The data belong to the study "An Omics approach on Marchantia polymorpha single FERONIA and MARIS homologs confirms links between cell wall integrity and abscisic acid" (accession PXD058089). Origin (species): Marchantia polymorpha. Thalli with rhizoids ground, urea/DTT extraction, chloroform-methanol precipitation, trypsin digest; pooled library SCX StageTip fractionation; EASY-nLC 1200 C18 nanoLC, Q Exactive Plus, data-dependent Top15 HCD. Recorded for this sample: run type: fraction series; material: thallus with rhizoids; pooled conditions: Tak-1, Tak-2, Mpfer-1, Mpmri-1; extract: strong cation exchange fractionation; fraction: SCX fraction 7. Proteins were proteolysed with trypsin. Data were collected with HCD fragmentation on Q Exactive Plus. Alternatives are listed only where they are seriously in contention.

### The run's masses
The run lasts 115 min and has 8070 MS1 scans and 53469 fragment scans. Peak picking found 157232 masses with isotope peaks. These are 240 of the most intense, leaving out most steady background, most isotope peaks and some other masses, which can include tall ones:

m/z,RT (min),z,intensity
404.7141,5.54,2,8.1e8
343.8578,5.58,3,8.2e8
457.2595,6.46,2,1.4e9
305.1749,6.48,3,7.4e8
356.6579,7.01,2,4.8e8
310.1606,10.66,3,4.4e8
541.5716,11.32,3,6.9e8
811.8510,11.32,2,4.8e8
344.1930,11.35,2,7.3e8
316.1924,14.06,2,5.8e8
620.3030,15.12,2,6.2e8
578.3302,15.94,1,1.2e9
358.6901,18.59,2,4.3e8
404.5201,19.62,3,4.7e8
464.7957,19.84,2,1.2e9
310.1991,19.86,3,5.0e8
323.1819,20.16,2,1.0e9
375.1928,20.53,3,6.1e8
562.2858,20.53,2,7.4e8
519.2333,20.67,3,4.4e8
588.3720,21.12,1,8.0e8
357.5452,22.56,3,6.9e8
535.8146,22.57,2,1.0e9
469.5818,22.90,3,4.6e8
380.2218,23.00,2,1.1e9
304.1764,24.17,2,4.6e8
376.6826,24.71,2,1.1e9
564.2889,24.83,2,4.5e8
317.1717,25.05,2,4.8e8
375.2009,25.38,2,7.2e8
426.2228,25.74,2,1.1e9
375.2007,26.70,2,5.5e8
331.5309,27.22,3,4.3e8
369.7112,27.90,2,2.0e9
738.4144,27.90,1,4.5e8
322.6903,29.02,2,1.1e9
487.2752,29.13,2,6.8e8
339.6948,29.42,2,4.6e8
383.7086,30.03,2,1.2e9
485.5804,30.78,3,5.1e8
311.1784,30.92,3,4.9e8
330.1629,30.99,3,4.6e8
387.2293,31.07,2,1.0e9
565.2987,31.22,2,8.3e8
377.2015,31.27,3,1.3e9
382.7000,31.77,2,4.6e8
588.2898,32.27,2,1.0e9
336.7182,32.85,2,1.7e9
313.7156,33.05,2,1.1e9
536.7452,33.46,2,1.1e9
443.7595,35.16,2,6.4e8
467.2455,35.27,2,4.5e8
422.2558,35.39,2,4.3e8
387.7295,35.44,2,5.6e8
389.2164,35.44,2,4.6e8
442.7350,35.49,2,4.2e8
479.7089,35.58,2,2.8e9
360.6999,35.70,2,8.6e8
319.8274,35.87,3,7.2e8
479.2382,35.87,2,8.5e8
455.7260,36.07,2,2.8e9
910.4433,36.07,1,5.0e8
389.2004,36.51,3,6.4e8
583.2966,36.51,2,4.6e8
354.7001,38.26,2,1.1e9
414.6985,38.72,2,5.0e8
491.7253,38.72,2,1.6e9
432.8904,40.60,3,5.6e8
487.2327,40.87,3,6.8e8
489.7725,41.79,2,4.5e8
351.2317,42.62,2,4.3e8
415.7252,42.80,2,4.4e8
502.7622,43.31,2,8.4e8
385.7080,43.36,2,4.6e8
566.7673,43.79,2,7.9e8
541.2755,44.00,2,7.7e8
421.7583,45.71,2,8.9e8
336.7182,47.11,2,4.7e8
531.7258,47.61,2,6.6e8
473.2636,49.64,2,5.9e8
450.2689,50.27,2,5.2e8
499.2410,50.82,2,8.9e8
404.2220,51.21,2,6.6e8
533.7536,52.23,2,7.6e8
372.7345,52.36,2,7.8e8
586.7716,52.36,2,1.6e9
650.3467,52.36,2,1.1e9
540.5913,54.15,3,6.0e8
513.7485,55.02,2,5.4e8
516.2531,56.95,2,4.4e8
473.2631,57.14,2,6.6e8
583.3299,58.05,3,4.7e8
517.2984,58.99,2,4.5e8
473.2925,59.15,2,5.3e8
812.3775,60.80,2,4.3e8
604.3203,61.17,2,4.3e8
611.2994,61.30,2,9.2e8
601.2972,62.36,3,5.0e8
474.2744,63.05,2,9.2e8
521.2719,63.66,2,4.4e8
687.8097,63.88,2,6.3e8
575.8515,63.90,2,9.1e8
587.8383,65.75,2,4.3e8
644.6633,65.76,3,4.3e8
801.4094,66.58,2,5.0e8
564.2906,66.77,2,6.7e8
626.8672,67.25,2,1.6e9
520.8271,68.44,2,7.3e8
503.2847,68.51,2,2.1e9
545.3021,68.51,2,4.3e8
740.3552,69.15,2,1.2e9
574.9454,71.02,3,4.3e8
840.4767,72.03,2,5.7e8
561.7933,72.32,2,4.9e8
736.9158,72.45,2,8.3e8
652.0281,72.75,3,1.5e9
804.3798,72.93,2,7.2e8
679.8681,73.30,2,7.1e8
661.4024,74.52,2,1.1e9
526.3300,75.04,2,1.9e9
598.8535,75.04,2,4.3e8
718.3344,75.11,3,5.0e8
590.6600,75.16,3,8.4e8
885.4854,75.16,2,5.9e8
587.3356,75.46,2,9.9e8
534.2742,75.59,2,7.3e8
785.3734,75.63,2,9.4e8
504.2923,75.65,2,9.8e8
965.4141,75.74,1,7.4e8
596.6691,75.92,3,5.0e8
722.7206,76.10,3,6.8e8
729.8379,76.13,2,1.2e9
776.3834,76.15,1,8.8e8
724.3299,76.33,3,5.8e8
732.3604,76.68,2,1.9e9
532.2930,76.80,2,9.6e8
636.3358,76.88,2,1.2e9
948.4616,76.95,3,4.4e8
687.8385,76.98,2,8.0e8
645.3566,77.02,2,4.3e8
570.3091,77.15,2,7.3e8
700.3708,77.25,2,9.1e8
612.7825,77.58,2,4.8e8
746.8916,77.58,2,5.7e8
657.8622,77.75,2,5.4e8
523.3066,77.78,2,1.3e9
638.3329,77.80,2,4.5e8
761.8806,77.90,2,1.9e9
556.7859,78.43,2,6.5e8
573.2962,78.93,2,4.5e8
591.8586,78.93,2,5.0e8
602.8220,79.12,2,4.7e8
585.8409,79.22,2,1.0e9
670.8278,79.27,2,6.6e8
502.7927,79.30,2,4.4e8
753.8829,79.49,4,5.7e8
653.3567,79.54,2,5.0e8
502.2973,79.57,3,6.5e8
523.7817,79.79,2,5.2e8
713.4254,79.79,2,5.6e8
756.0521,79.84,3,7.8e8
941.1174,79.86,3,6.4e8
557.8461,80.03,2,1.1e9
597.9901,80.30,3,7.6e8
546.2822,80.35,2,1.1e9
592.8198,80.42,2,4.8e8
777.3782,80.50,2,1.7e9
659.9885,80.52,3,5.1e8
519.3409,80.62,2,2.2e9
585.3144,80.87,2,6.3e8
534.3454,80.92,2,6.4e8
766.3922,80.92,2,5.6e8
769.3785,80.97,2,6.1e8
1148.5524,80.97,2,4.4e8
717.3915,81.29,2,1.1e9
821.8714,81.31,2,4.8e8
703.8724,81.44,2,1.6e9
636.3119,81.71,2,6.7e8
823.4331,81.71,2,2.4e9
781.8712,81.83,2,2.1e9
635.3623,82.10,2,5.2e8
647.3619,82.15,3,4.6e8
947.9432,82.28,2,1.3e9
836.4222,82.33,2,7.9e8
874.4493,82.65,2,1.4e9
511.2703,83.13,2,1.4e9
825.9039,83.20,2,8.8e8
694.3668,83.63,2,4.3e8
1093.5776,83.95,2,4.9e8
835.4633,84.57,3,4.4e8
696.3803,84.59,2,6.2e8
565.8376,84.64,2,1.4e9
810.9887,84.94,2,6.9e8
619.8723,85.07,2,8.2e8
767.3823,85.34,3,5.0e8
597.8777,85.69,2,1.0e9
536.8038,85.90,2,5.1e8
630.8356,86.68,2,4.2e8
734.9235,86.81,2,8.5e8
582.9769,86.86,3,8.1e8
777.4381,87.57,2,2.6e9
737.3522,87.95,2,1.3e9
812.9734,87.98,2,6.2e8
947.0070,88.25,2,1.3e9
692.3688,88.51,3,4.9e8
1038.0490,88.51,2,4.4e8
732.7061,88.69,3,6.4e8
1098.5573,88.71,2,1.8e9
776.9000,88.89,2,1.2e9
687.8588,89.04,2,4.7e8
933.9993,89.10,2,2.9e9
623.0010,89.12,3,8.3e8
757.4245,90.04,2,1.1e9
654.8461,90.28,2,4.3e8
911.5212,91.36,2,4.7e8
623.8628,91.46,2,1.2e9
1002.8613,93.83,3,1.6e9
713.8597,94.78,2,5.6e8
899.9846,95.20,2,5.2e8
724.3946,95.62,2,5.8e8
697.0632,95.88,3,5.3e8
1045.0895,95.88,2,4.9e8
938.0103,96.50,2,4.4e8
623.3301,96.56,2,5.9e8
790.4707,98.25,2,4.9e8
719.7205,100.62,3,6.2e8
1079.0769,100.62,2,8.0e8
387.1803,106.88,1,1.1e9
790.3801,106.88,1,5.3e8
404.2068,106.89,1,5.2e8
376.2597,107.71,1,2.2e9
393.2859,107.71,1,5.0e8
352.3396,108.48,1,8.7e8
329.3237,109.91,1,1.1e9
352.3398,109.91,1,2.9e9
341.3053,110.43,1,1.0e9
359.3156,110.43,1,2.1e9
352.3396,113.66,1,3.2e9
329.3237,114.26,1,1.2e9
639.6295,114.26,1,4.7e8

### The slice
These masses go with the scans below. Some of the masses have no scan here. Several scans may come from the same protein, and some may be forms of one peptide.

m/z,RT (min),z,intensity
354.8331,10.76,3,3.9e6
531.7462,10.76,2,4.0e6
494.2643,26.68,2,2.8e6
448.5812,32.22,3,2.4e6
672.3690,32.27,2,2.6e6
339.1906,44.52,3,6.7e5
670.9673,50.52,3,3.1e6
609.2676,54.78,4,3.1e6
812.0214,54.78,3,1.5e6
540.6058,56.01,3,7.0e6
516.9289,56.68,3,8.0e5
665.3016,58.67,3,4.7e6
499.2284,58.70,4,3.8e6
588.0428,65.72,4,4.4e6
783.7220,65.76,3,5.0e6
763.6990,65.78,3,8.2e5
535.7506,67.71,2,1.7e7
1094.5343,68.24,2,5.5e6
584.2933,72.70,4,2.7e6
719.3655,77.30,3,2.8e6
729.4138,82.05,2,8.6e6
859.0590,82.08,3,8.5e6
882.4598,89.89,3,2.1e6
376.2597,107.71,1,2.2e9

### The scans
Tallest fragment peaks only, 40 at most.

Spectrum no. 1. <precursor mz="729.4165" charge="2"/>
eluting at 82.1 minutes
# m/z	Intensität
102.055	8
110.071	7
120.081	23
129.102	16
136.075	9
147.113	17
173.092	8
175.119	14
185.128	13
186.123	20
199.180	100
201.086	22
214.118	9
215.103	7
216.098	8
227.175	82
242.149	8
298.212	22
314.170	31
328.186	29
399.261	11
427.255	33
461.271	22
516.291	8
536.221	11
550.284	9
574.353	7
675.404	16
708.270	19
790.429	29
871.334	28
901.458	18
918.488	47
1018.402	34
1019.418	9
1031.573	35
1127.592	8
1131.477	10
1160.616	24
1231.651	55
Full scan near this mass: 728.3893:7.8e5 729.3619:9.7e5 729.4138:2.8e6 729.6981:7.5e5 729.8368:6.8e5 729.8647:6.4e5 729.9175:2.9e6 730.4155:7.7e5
Proposed peptides:
1) ILAEIQDTLSQVK - 0.99
Protein: RING-type E3 ubiquitin transferase (Mp_6g01260, A0AAF6BMB9)
Labelled peaks: y1 = 147.11, y4 = 461.27, y5 = 574.35, y6 = 675.40, y7 = 790.43, y8 = 918.49, y9 = 1031.57, y9^2 = 516.29, y10 = 1160.62, y11 = 1231.65, b2 = 227.18, b3 = 298.21, b4 = 427.26, y1-18 = 129.10, y8-17 = 901.46, a2 = 199.18, a4 = 399.26, int(AE-28) = 173.09, int(LA) = 185.13, int(AE) = 201.09, int(SQ) = 216.10, int(IQ) = 242.15, int(LAE) = 314.17, imm. E = 102.06

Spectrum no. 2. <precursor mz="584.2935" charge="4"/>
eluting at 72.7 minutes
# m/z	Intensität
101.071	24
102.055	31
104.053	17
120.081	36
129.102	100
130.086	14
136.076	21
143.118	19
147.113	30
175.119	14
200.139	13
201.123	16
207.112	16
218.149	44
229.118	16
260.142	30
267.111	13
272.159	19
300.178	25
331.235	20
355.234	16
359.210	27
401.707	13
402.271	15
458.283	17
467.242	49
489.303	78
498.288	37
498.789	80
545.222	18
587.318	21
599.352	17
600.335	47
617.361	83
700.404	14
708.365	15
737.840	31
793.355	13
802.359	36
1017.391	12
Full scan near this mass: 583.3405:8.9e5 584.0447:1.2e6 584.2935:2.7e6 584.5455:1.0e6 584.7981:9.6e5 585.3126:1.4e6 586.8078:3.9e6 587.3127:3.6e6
Proposed peptides:
1) MKVVELDDEKDGDEIQSALAK with an M+1 precursor - 0.99
Protein: Glutaredoxin domain-containing protein (Mp_5g00480, A0AAF6BDG7)
Labelled peaks: y1 = 147.11, y2 = 218.15, y3 = 331.24, y4 = 402.27, y5 = 489.30, y6 = 617.36, b2 = 260.14, b3 = 359.21, b4 = 458.28, b5 = 587.32, b6 = 700.40, b13^2 = 737.84, b14^2 = 802.36, y1-18 = 129.10, y1-17 = 130.09, y2-18 = 200.14, y2-17 = 201.12, y6-18 = 599.35, y6-17 = 600.34, y6-18^2 = 300.18, b14-18^2 = 793.36, int(VE) = 229.12, int(SAL) = 272.16, imm. Q = 101.07, imm. E = 102.06, imm. M = 104.05

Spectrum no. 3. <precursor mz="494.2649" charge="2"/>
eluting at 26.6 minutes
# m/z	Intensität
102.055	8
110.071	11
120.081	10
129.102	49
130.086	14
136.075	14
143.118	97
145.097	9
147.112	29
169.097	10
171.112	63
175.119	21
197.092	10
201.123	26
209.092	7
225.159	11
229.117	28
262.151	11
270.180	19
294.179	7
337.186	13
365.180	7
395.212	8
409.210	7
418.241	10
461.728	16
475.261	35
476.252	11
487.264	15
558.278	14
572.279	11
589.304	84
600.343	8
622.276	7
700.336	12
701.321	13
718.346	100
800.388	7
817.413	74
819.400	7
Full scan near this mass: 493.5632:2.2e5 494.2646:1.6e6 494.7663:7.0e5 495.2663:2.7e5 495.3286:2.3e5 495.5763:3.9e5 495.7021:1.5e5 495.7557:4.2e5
Proposed peptides:
1) GIVENGGVSR - 0.99
Protein: Protein kinase domain-containing protein (AXG93_4193s1150, A0A176W5I3)
Labelled peaks: y1 = 175.12, y2 = 262.15, y4 = 418.24, y5 = 475.26, y6 = 589.30, y7 = 718.35, y8 = 817.41, y8^2 = 409.21, b2 = 171.11, b3 = 270.18, y6-17 = 572.28, y7-18 = 700.34, y7-17 = 701.32, y8-17 = 800.39, a2 = 143.12, int(VE-28) = 201.12, int(VE) = 229.12, imm. E = 102.06

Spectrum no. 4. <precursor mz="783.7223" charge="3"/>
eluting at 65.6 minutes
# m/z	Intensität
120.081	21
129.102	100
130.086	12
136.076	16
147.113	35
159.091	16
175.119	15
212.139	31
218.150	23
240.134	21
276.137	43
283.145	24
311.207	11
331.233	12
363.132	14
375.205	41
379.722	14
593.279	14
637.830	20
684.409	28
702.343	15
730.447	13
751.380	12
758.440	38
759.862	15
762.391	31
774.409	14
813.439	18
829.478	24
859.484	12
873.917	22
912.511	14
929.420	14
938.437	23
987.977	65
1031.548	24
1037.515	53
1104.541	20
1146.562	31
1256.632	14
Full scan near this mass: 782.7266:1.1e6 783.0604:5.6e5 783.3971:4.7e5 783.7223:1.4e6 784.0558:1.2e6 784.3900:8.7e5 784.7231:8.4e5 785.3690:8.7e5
Proposed peptides:
1) M[Oxidation]KVVELDDEKDGDEIQSALAK - 0.99
Protein: Glutaredoxin domain-containing protein (Mp_5g00480, A0AAF6BDG7)
Labelled peaks: y1 = 147.11, y2 = 218.15, y3 = 331.23, y7 = 730.45, y8 = 859.48, y10 = 1031.55, y11 = 1146.56, y12^2 = 637.83, y13^2 = 702.34, y14^2 = 759.86, y16^2 = 873.92, y17^2 = 938.44, y18^2 = 987.98, y19^2 = 1037.52, b2 = 276.14, b3 = 375.21, y1-18 = 129.10, y1-17 = 130.09, y12-18 = 1256.63, b2-64 = 212.14, b3-64 = 311.21, b8-17 = 929.42, prec-64^3 = 762.39

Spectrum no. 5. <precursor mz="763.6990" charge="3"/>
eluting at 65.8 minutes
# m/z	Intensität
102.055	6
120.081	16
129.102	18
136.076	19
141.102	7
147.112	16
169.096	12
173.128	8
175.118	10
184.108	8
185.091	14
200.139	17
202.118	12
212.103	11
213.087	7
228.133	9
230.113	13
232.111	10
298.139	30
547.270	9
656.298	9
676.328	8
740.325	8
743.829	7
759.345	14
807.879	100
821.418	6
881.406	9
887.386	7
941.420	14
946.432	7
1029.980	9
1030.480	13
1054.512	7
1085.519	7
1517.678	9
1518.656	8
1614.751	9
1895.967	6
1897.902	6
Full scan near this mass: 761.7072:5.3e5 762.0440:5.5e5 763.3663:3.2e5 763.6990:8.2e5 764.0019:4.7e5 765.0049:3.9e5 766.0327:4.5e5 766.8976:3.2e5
Proposed peptides:
1) QTPAEFPPYGDTYYGRPSNK with an M+1 precursor - 0.90
Protein: GDSL esterase/lipase (Mp_7g02160, A0AAF6BVA9)
Labelled peaks: y1 = 147.11, y7 = 821.42, y9 = 1085.52, y13 = 1517.68, y13^2 = 759.35, y14 = 1614.75, y14^2 = 807.88, y15^2 = 881.41, y18^2 = 1029.98, b2 = 230.11, y1-18 = 129.10, b2-18 = 212.10, b2-17 = 213.09, b6-18 = 656.30, a2 = 202.12, int(PA-28) = 141.10, int(PA) = 169.10, int(PS) = 185.09, int(PAE) = 298.14, imm. E = 102.06, imm. F = 120.08, imm. Y = 136.08, y18^2 M+1 = 1030.48

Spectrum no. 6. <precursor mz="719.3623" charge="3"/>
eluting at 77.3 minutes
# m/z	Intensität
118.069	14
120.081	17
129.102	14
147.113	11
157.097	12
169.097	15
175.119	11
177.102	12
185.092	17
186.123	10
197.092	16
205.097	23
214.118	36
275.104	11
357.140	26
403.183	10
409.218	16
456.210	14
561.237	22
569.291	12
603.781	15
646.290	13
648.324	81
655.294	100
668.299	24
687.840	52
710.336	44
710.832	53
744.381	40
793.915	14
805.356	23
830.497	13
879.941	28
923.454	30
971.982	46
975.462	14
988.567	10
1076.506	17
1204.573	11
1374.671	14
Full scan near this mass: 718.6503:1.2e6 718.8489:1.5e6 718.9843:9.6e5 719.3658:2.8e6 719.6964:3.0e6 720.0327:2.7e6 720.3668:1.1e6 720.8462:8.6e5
Proposed peptides:
1) VNPSGDVLGLQTGLHGSDFSR - 0.99
Protein: Protein kinase domain-containing protein (AXG93_4193s1150, A0A176W5I3)
Labelled peaks: y1 = 175.12, y3 = 409.22, y6 = 668.30, y7 = 805.36, y7^2 = 403.18, y9 = 975.46, y10 = 1076.51, y11 = 1204.57, y13 = 1374.67, y13^2 = 687.84, y14^2 = 744.38, y15^2 = 793.92, y17^2 = 879.94, y18^2 = 923.45, y19^2 = 971.98, y19^3 = 648.32, b2 = 214.12, b2-17 = 197.09, a2 = 186.12, int(PS-28) = 157.10, int(PS) = 185.09, int(PSGD) = 357.14, int(PSGDV) = 456.21, int(PSGDVL) = 569.29, imm. F = 120.08

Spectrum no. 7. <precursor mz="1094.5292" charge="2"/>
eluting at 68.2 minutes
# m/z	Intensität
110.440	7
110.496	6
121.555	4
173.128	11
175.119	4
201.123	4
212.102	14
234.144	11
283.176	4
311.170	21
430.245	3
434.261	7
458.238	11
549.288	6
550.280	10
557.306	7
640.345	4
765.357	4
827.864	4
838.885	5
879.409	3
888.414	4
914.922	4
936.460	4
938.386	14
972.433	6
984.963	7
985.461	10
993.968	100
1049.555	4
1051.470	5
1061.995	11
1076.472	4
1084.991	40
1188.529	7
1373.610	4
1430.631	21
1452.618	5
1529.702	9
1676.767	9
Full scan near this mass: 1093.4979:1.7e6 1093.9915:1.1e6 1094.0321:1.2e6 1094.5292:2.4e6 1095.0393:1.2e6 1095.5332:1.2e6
Proposed peptides:
1) TVPNVFVGGQHIGGC[Carbamidomethyl]DDTVSK with an M+1 precursor - 0.99
Protein: Glutaredoxin domain-containing protein (Mp_5g00480, A0AAF6BDG7)
Labelled peaks: y2 = 234.14, y4 = 434.26, y5 = 549.29, y9 = 938.39, y10 = 1051.47, y11 = 1188.53, y13 = 1373.61, y14 = 1430.63, y15 = 1529.70, y15^2 = 765.36, y16 = 1676.77, y16^2 = 838.89, y17^2 = 888.41, y19^2 = 993.97, b2 = 201.12, y17-18^2 = 879.41, y19-18^2 = 984.96, y19-17^2 = 985.46, b6-18 = 640.35, a2 = 173.13, int(PN) = 212.10, int(VPN) = 311.17, int(PNVF) = 458.24, int(PNVFV) = 557.31

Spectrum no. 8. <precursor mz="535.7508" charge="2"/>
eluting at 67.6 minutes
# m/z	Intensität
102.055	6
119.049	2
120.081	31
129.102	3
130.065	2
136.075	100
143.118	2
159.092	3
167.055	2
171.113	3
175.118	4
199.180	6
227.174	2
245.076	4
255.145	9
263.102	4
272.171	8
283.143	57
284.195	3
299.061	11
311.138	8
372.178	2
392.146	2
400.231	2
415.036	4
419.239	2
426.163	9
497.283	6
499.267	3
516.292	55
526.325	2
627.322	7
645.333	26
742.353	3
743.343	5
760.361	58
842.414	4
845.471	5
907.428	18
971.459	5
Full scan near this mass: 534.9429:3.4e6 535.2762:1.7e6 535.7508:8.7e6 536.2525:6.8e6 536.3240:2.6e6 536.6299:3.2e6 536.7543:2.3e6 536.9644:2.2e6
Proposed peptides:
1) YFDEPFPR - 0.99
Protein: GDSL esterase/lipase (Mp_7g02160, A0AAF6BVA9)
Labelled peaks: y1 = 175.12, y2 = 272.17, y3 = 419.24, y4 = 516.29, y5 = 645.33, y6 = 760.36, y7 = 907.43, b2 = 311.14, b3 = 426.16, y2-17 = 255.15, y4-17 = 499.27, y5-18 = 627.32, y6-18 = 742.35, a2 = 283.14, int(DE) = 245.08, int(FD) = 263.10, int(FDE) = 392.15, imm. E = 102.06, imm. F = 120.08, imm. Y = 136.08

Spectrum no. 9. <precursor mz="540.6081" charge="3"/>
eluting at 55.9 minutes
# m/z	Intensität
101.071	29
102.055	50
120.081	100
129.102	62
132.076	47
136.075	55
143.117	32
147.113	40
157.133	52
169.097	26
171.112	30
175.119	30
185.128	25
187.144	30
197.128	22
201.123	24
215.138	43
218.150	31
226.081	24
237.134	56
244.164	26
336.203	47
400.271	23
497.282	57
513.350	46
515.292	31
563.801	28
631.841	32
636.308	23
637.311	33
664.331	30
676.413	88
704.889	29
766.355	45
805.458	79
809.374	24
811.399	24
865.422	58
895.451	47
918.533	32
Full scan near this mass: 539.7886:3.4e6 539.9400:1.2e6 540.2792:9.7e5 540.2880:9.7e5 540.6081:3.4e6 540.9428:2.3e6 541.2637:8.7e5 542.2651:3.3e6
Proposed peptides:
1) NQDTDQLEYLRPK - 0.99
Protein: Protein kinase domain-containing protein (AXG93_4193s1150, A0A176W5I3)
Labelled peaks: y1 = 147.11, y2 = 244.16, y3 = 400.27, y4 = 513.35, y5 = 676.41, y6 = 805.46, y7 = 918.53, y10^2 = 631.84, y1-18 = 129.10, y8-17^2 = 515.29, b2-17 = 226.08, imm. Q = 101.07, imm. E = 102.06, imm. Y = 136.08

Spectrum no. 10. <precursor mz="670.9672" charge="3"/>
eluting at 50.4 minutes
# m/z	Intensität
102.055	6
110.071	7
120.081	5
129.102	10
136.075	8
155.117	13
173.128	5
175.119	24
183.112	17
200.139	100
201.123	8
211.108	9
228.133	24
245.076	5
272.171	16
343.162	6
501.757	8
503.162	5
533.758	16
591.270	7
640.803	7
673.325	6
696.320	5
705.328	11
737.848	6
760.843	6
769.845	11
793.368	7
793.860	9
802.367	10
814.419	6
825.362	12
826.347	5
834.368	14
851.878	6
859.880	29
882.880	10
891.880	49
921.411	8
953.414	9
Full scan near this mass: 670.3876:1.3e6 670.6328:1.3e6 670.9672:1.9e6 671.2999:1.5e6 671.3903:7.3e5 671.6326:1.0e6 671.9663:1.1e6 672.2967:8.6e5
Proposed peptides:
1) NLDEEEVDHDHEM[Oxidation]ILR with an M+1 precursor - 0.95
Protein: Protein kinase domain-containing protein (AXG93_4193s1150, A0A176W5I3)
Labelled peaks: y1 = 175.12, y6 = 814.42, y8^2 = 533.76, y9^2 = 591.27, y10^2 = 640.80, y11^2 = 705.33, y12^2 = 769.85, y13^2 = 834.37, y14^2 = 891.88, b2 = 228.13, b3 = 343.16, y8-64^2 = 501.76, y11-64^2 = 673.33, y11-18^2 = 696.32, y12-64^2 = 737.85, y12-18^2 = 760.84, y13-64^2 = 802.37, y13-18^2 = 825.36, y14-64^2 = 859.88, y14-18^2 = 882.88, b2-17 = 211.11, a2 = 200.14, int(DE) = 245.08, int(DEEE) = 503.16, imm. E = 102.06, imm. H = 110.07

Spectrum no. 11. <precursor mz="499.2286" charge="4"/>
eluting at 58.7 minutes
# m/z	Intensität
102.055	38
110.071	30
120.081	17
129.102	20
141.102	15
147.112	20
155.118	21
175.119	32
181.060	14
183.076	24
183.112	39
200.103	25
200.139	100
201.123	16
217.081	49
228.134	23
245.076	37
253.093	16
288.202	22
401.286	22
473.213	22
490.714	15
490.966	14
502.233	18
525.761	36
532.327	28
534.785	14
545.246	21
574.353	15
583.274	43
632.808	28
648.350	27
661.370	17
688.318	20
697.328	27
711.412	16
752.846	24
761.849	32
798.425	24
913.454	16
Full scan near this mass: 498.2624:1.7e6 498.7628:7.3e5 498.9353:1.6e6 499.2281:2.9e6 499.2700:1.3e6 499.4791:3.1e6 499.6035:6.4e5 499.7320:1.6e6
Proposed peptides:
1) NLDEEEVDHDHEMILR - 0.99
Protein: Protein kinase domain-containing protein (AXG93_4193s1150, A0A176W5I3)
Labelled peaks: y1 = 175.12, y2 = 288.20, y3 = 401.29, y4 = 532.33, y5 = 661.37, y6 = 798.43, y7 = 913.45, y8^2 = 525.76, y9^2 = 583.27, y10^2 = 632.81, y11^2 = 697.33, y12^2 = 761.85, b2 = 228.13, y11-18^2 = 688.32, y12-18^2 = 752.85, a2 = 200.14, int(DE-28) = 217.08, int(DE) = 245.08, int(DH) = 253.09, imm. E = 102.06, imm. H = 110.07

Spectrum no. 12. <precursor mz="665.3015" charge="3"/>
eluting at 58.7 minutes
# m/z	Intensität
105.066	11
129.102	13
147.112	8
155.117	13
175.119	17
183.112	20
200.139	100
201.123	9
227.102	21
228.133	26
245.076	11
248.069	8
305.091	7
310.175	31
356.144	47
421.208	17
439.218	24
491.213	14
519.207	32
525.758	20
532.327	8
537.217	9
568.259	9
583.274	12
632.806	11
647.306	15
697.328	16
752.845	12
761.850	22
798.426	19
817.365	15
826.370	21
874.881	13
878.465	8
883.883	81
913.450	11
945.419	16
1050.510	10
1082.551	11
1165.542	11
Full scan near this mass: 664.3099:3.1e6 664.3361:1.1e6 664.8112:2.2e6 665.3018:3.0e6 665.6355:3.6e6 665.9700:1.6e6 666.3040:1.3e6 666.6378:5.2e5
The same neutral mass as scan 11, at another charge and at about the same time. Shared peaks include scan 11's y4, y6, y7, y8^2, y9^2, y10^2, y11^2 and y12^2.
Proposed peptides:
1) NLDEEEVDHDHEMILR - 0.99
Protein: Protein kinase domain-containing protein (AXG93_4193s1150, A0A176W5I3)
Labelled peaks: y1 = 175.12, y4 = 532.33, y6 = 798.43, y7 = 913.45, y8 = 1050.51, y8^2 = 525.76, y9 = 1165.54, y9^2 = 583.27, y10^2 = 632.81, y11^2 = 697.33, y12^2 = 761.85, y13^2 = 826.37, y14^2 = 883.88, b2 = 228.13, y12-18^2 = 752.85, y13-18^2 = 817.37, y14-18^2 = 874.88, a2 = 200.14, int(DE) = 245.08

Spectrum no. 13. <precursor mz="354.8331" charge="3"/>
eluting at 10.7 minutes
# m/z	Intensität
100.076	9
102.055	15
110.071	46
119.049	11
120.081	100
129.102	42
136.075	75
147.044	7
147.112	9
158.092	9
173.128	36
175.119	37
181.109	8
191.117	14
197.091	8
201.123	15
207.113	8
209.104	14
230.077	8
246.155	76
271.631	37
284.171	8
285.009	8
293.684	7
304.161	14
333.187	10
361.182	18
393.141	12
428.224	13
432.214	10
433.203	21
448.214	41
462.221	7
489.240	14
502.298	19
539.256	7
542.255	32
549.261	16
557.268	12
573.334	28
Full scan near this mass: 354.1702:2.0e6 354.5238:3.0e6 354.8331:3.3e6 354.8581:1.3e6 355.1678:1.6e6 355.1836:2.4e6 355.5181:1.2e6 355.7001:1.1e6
Proposed peptides:
1) YNDLEGSHK - 0.99
Protein: Protein kinase domain-containing protein (AXG93_4193s1150, A0A176W5I3)
Labelled peaks: y1 = 147.11, y2 = 284.17, y4 = 428.22, y5 = 557.27, b3 = 393.14, y1-18 = 129.10, y5-18 = 539.26, imm. E = 102.06, imm. H = 110.07, imm. Y = 136.08

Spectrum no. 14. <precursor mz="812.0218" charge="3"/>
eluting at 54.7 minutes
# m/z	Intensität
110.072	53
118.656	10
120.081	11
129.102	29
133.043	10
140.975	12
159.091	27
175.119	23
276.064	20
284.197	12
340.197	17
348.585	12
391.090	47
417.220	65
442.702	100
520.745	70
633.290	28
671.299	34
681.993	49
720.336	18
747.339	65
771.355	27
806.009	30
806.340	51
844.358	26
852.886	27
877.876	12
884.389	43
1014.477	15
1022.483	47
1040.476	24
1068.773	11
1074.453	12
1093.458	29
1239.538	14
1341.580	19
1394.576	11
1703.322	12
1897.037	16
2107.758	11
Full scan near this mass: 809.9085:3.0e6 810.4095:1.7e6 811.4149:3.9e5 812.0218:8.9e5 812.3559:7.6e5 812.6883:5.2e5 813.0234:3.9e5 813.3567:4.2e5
Proposed peptides:
1) C[Carbamidomethyl]DDPNKYTVWDGVHNTDAGNR - 0.99
Protein: GDSL esterase/lipase (Mp_7g02160, A0AAF6BVA9)
Labelled peaks: y1 = 175.12, y4 = 417.22, y6 = 633.29, y7 = 747.34, y8 = 884.39, y8^2 = 442.70, y10 = 1040.48, y10^2 = 520.75, y12 = 1341.58, y12^2 = 671.30, y14^2 = 771.36, y15^2 = 852.89, y18^2 = 1022.48, y18^3 = 681.99, y19^3 = 720.34, b2 = 276.06, b3 = 391.09, b9 = 1093.46, b11 = 1394.58, b14^2 = 844.36, a1 = 133.04, prec-18^3 = 806.01, prec-17^3 = 806.34, int(PNK) = 340.20, imm. H = 110.07, imm. W = 159.09

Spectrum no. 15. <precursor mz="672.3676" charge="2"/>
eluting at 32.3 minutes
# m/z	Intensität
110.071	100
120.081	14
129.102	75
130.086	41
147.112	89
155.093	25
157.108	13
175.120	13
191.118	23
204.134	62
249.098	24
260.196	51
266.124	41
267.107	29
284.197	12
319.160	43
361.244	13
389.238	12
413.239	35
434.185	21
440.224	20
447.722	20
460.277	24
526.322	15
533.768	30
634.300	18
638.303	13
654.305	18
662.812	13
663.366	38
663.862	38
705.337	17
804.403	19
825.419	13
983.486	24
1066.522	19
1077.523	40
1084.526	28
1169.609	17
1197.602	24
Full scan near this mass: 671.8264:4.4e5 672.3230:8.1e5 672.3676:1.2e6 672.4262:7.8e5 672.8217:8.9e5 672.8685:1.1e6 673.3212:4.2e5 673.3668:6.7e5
Proposed peptides:
1) RPADINSASATIK - 0.90
Protein: RING-type E3 ubiquitin transferase (Mp_6g01260, A0AAF6BMB9)
Labelled peaks: y1 = 147.11, y2 = 260.20, y3 = 361.24, b4 = 440.22, b8 = 825.42, b10 = 983.49, b11 = 1084.53, y1-18 = 129.10, y1-17 = 130.09, y12-18 = 1169.61, b9-18^2 = 447.72, b11-18 = 1066.52, b11-18^2 = 533.77, prec-18^2 = 663.37, prec-18^2 M+1 = 663.86

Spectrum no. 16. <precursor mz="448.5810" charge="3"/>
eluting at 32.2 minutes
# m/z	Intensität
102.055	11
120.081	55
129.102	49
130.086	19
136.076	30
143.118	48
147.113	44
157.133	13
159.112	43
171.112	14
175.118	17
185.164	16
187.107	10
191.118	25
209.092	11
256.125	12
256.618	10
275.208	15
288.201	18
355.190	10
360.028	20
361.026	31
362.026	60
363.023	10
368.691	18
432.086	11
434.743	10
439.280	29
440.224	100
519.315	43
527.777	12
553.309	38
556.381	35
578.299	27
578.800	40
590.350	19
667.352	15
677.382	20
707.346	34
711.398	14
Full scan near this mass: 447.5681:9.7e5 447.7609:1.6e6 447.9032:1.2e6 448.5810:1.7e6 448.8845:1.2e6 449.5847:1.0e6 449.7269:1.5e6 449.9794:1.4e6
Proposed peptides:
1) RPADINSASATIK - 0.99
Protein: RING-type E3 ubiquitin transferase (Mp_6g01260, A0AAF6BMB9)
Labelled peaks: y1 = 147.11, y5 = 519.32, y6 = 590.35, y7 = 677.38, b4 = 440.22, b5 = 553.31, b6 = 667.35, y1-18 = 129.10, y1-17 = 130.09, b7-18^2 = 368.69

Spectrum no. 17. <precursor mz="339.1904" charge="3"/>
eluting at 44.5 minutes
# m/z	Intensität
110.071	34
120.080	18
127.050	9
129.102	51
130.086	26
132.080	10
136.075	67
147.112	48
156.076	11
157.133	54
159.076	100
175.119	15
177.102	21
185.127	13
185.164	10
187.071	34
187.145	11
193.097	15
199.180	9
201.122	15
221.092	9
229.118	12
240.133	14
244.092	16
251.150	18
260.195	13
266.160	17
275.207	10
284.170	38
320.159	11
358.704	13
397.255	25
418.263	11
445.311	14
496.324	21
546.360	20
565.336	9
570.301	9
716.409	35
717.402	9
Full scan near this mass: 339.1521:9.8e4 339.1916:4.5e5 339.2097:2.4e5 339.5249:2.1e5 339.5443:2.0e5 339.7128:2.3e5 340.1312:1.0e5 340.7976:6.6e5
Proposed peptides:
1) IDAGYVLHK - 0.99
Protein: RING-type E3 ubiquitin transferase (Mp_6g01260, A0AAF6BMB9)
Labelled peaks: y1 = 147.11, y2 = 284.17, y3 = 397.26, y4 = 496.32, y6 = 716.41, y6^2 = 358.70, b2 = 229.12, y1-18 = 129.10, y1-17 = 130.09, y2-18 = 266.16, a2 = 201.12, int(DAG) = 244.09, int(GYV) = 320.16, imm. H = 110.07, imm. Y = 136.08

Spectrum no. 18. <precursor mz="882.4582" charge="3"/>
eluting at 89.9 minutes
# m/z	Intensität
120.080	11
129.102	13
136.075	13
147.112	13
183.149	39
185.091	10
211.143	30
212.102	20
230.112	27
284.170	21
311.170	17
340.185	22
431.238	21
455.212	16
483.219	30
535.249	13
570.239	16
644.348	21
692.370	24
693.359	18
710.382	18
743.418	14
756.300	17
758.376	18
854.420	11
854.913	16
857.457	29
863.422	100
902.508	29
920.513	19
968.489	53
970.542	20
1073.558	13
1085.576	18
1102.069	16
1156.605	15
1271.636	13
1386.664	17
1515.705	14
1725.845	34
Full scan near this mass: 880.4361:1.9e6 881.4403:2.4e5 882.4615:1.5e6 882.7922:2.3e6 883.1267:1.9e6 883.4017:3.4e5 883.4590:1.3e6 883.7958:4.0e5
Proposed peptides:
1) QTVNGPLPLPLEDDADLNVNVFHK - 0.99
Protein: Protein kinase domain-containing protein (AXG93_4193s1150, A0A176W5I3)
Labelled peaks: y1 = 147.11, y2 = 284.17, y3 = 431.24, y5 = 644.35, y6 = 743.42, y7 = 857.46, y8 = 970.54, y9 = 1085.58, y10 = 1156.61, y11 = 1271.64, y12 = 1386.66, y13 = 1515.71, y15 = 1725.85, y15^2 = 863.42, y17^2 = 968.49, y19^2 = 1073.56, y20^2 = 1102.07, b2 = 230.11, b7 = 710.38, b9 = 920.51, y1-18 = 129.10, y15-18^2 = 854.42, y15-17^2 = 854.91, b2-18 = 212.10, b3-18 = 311.17, b5-17 = 483.22, b7-18 = 692.37, b7-17 = 693.36, b9-18 = 902.51, int(PL-28) = 183.15, int(PL) = 211.14, int(PLE) = 340.19, int(PLED) = 455.21, int(PLEDD) = 570.24, imm. F = 120.08

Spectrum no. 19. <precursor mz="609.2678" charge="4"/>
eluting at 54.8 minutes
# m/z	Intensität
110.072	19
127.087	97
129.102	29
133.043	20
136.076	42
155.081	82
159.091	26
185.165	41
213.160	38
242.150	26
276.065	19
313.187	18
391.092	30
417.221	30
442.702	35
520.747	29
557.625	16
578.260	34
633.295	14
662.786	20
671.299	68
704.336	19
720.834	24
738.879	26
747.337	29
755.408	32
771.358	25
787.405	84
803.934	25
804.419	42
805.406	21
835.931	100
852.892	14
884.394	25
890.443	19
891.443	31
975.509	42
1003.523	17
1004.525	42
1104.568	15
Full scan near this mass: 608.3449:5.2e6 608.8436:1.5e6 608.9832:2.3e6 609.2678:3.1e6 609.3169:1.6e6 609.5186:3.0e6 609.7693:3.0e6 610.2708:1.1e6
Same neutral mass as scan 14, in a different charge state and at about the same time. Shared peaks include scan 14's y6, y7, y8, y8^2, y10^2, y12^2, y14^2 and y15^2.
Proposed peptides:
1) C[Carbamidomethyl]DDPNKYTVWDGVHNTDAGNR - 0.99
Protein: GDSL esterase/lipase (Mp_7g02160, A0AAF6BVA9)
Labelled peaks: y4 = 417.22, y6 = 633.30, y7 = 747.34, y8 = 884.39, y8^2 = 442.70, y10^2 = 520.75, y11^2 = 578.26, y12^2 = 671.30, y13^2 = 720.83, y14^2 = 771.36, y15^2 = 852.89, b2 = 276.07, b3 = 391.09, y12-17^2 = 662.79, a1 = 133.04, imm. H = 110.07, imm. Y = 136.08, imm. W = 159.09

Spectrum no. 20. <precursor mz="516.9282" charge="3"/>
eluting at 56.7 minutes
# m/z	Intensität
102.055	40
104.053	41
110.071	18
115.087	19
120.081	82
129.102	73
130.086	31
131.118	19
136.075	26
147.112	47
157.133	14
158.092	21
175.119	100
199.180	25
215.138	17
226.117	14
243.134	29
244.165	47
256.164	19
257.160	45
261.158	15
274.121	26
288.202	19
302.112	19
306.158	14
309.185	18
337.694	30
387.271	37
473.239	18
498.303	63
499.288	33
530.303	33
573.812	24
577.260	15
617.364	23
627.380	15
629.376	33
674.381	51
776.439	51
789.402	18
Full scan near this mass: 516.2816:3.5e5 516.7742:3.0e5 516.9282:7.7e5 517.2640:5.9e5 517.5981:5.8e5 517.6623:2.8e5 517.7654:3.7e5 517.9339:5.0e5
Proposed peptides:
1) LC[Carbamidomethyl]EPFLDPQSSKK - 0.90
Protein: RING-type E3 ubiquitin transferase (Mp_6g01260, A0AAF6BMB9)
Labelled peaks: y1 = 147.11, y6 = 674.38, y6^2 = 337.69, y7 = 789.40, y10^2 = 573.81, b2 = 274.12, y1-18 = 129.10, y1-17 = 130.09, int(PFLD) = 473.24, imm. E = 102.06, imm. F = 120.08

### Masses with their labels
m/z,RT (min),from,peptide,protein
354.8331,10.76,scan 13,YNDLEGSHK,Protein kinase domain-containing protein (A0A176W5I3)
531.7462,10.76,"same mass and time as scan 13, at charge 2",YNDLEGSHK,Protein kinase domain-containing protein (A0A176W5I3)
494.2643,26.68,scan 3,GIVENGGVSR,Protein kinase domain-containing protein (A0A176W5I3)
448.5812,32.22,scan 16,RPADINSASATIK,RING-type E3 ubiquitin transferase (A0AAF6BMB9)
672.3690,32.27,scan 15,RPADINSASATIK,RING-type E3 ubiquitin transferase (A0AAF6BMB9)
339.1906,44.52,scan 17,IDAGYVLHK,RING-type E3 ubiquitin transferase (A0AAF6BMB9)
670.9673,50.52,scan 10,NLDEEEVDHDHEM[Oxidation]ILR with an M+1 precursor,Protein kinase domain-containing protein (A0A176W5I3)
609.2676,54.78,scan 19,C[Carbamidomethyl]DDPNKYTVWDGVHNTDAGNR,GDSL esterase/lipase (A0AAF6BVA9)
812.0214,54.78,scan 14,C[Carbamidomethyl]DDPNKYTVWDGVHNTDAGNR,GDSL esterase/lipase (A0AAF6BVA9)
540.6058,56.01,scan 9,NQDTDQLEYLRPK,Protein kinase domain-containing protein (A0A176W5I3)
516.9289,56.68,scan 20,LC[Carbamidomethyl]EPFLDPQSSKK,RING-type E3 ubiquitin transferase (A0AAF6BMB9)
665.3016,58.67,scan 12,NLDEEEVDHDHEMILR,Protein kinase domain-containing protein (A0A176W5I3)
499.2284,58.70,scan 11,NLDEEEVDHDHEMILR,Protein kinase domain-containing protein (A0A176W5I3)
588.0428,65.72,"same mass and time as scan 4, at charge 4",M[Oxidation]KVVELDDEKDGDEIQSALAK,Glutaredoxin domain-containing protein (A0AAF6BDG7)
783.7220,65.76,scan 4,M[Oxidation]KVVELDDEKDGDEIQSALAK,Glutaredoxin domain-containing protein (A0AAF6BDG7)
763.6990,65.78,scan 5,QTPAEFPPYGDTYYGRPSNK with an M+1 precursor,GDSL esterase/lipase (A0AAF6BVA9)
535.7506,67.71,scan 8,YFDEPFPR,GDSL esterase/lipase (A0AAF6BVA9)
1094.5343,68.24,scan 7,TVPNVFVGGQHIGGC[Carbamidomethyl]DDTVSK with an M+1 precursor,Glutaredoxin domain-containing protein (A0AAF6BDG7)
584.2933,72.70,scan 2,MKVVELDDEKDGDEIQSALAK with an M+1 precursor,Glutaredoxin domain-containing protein (A0AAF6BDG7)
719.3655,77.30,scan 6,VNPSGDVLGLQTGLHGSDFSR,Protein kinase domain-containing protein (A0A176W5I3)
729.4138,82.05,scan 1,ILAEIQDTLSQVK,RING-type E3 ubiquitin transferase (A0AAF6BMB9)
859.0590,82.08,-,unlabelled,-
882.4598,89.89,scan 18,QTVNGPLPLPLEDDADLNVNVFHK,Protein kinase domain-containing protein (A0A176W5I3)
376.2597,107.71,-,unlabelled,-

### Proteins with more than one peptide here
- Scans 1, 15, 16, 17 and 20: 4 peptides of RING-type E3 ubiquitin transferase (Mp_6g01260, A0AAF6BMB9). These scans cover residues 107-119, 297-309, 376-388 and 391-399 of its 1027 residues.
- Scans 2, 4 and 7: 2 peptides of Glutaredoxin domain-containing protein (Mp_5g00480, A0AAF6BDG7). These scans cover residues 40-60 and 66-86 of its 102 residues.
- Scans 3, 6, 9, 10, 11, 12, 13 and 18: 6 peptides of Protein kinase domain-containing protein (AXG93_4193s1150, A0A176W5I3). These scans cover residues 32-55, 153-173, 370-379, 814-822, 831-846 and 1327-1339 of its 1463 residues.
- Scans 5, 8, 14 and 19: 3 peptides of GDSL esterase/lipase (Mp_7g02160, A0AAF6BVA9). These scans cover residues 48-67, 332-352 and 363-370 of its 381 residues.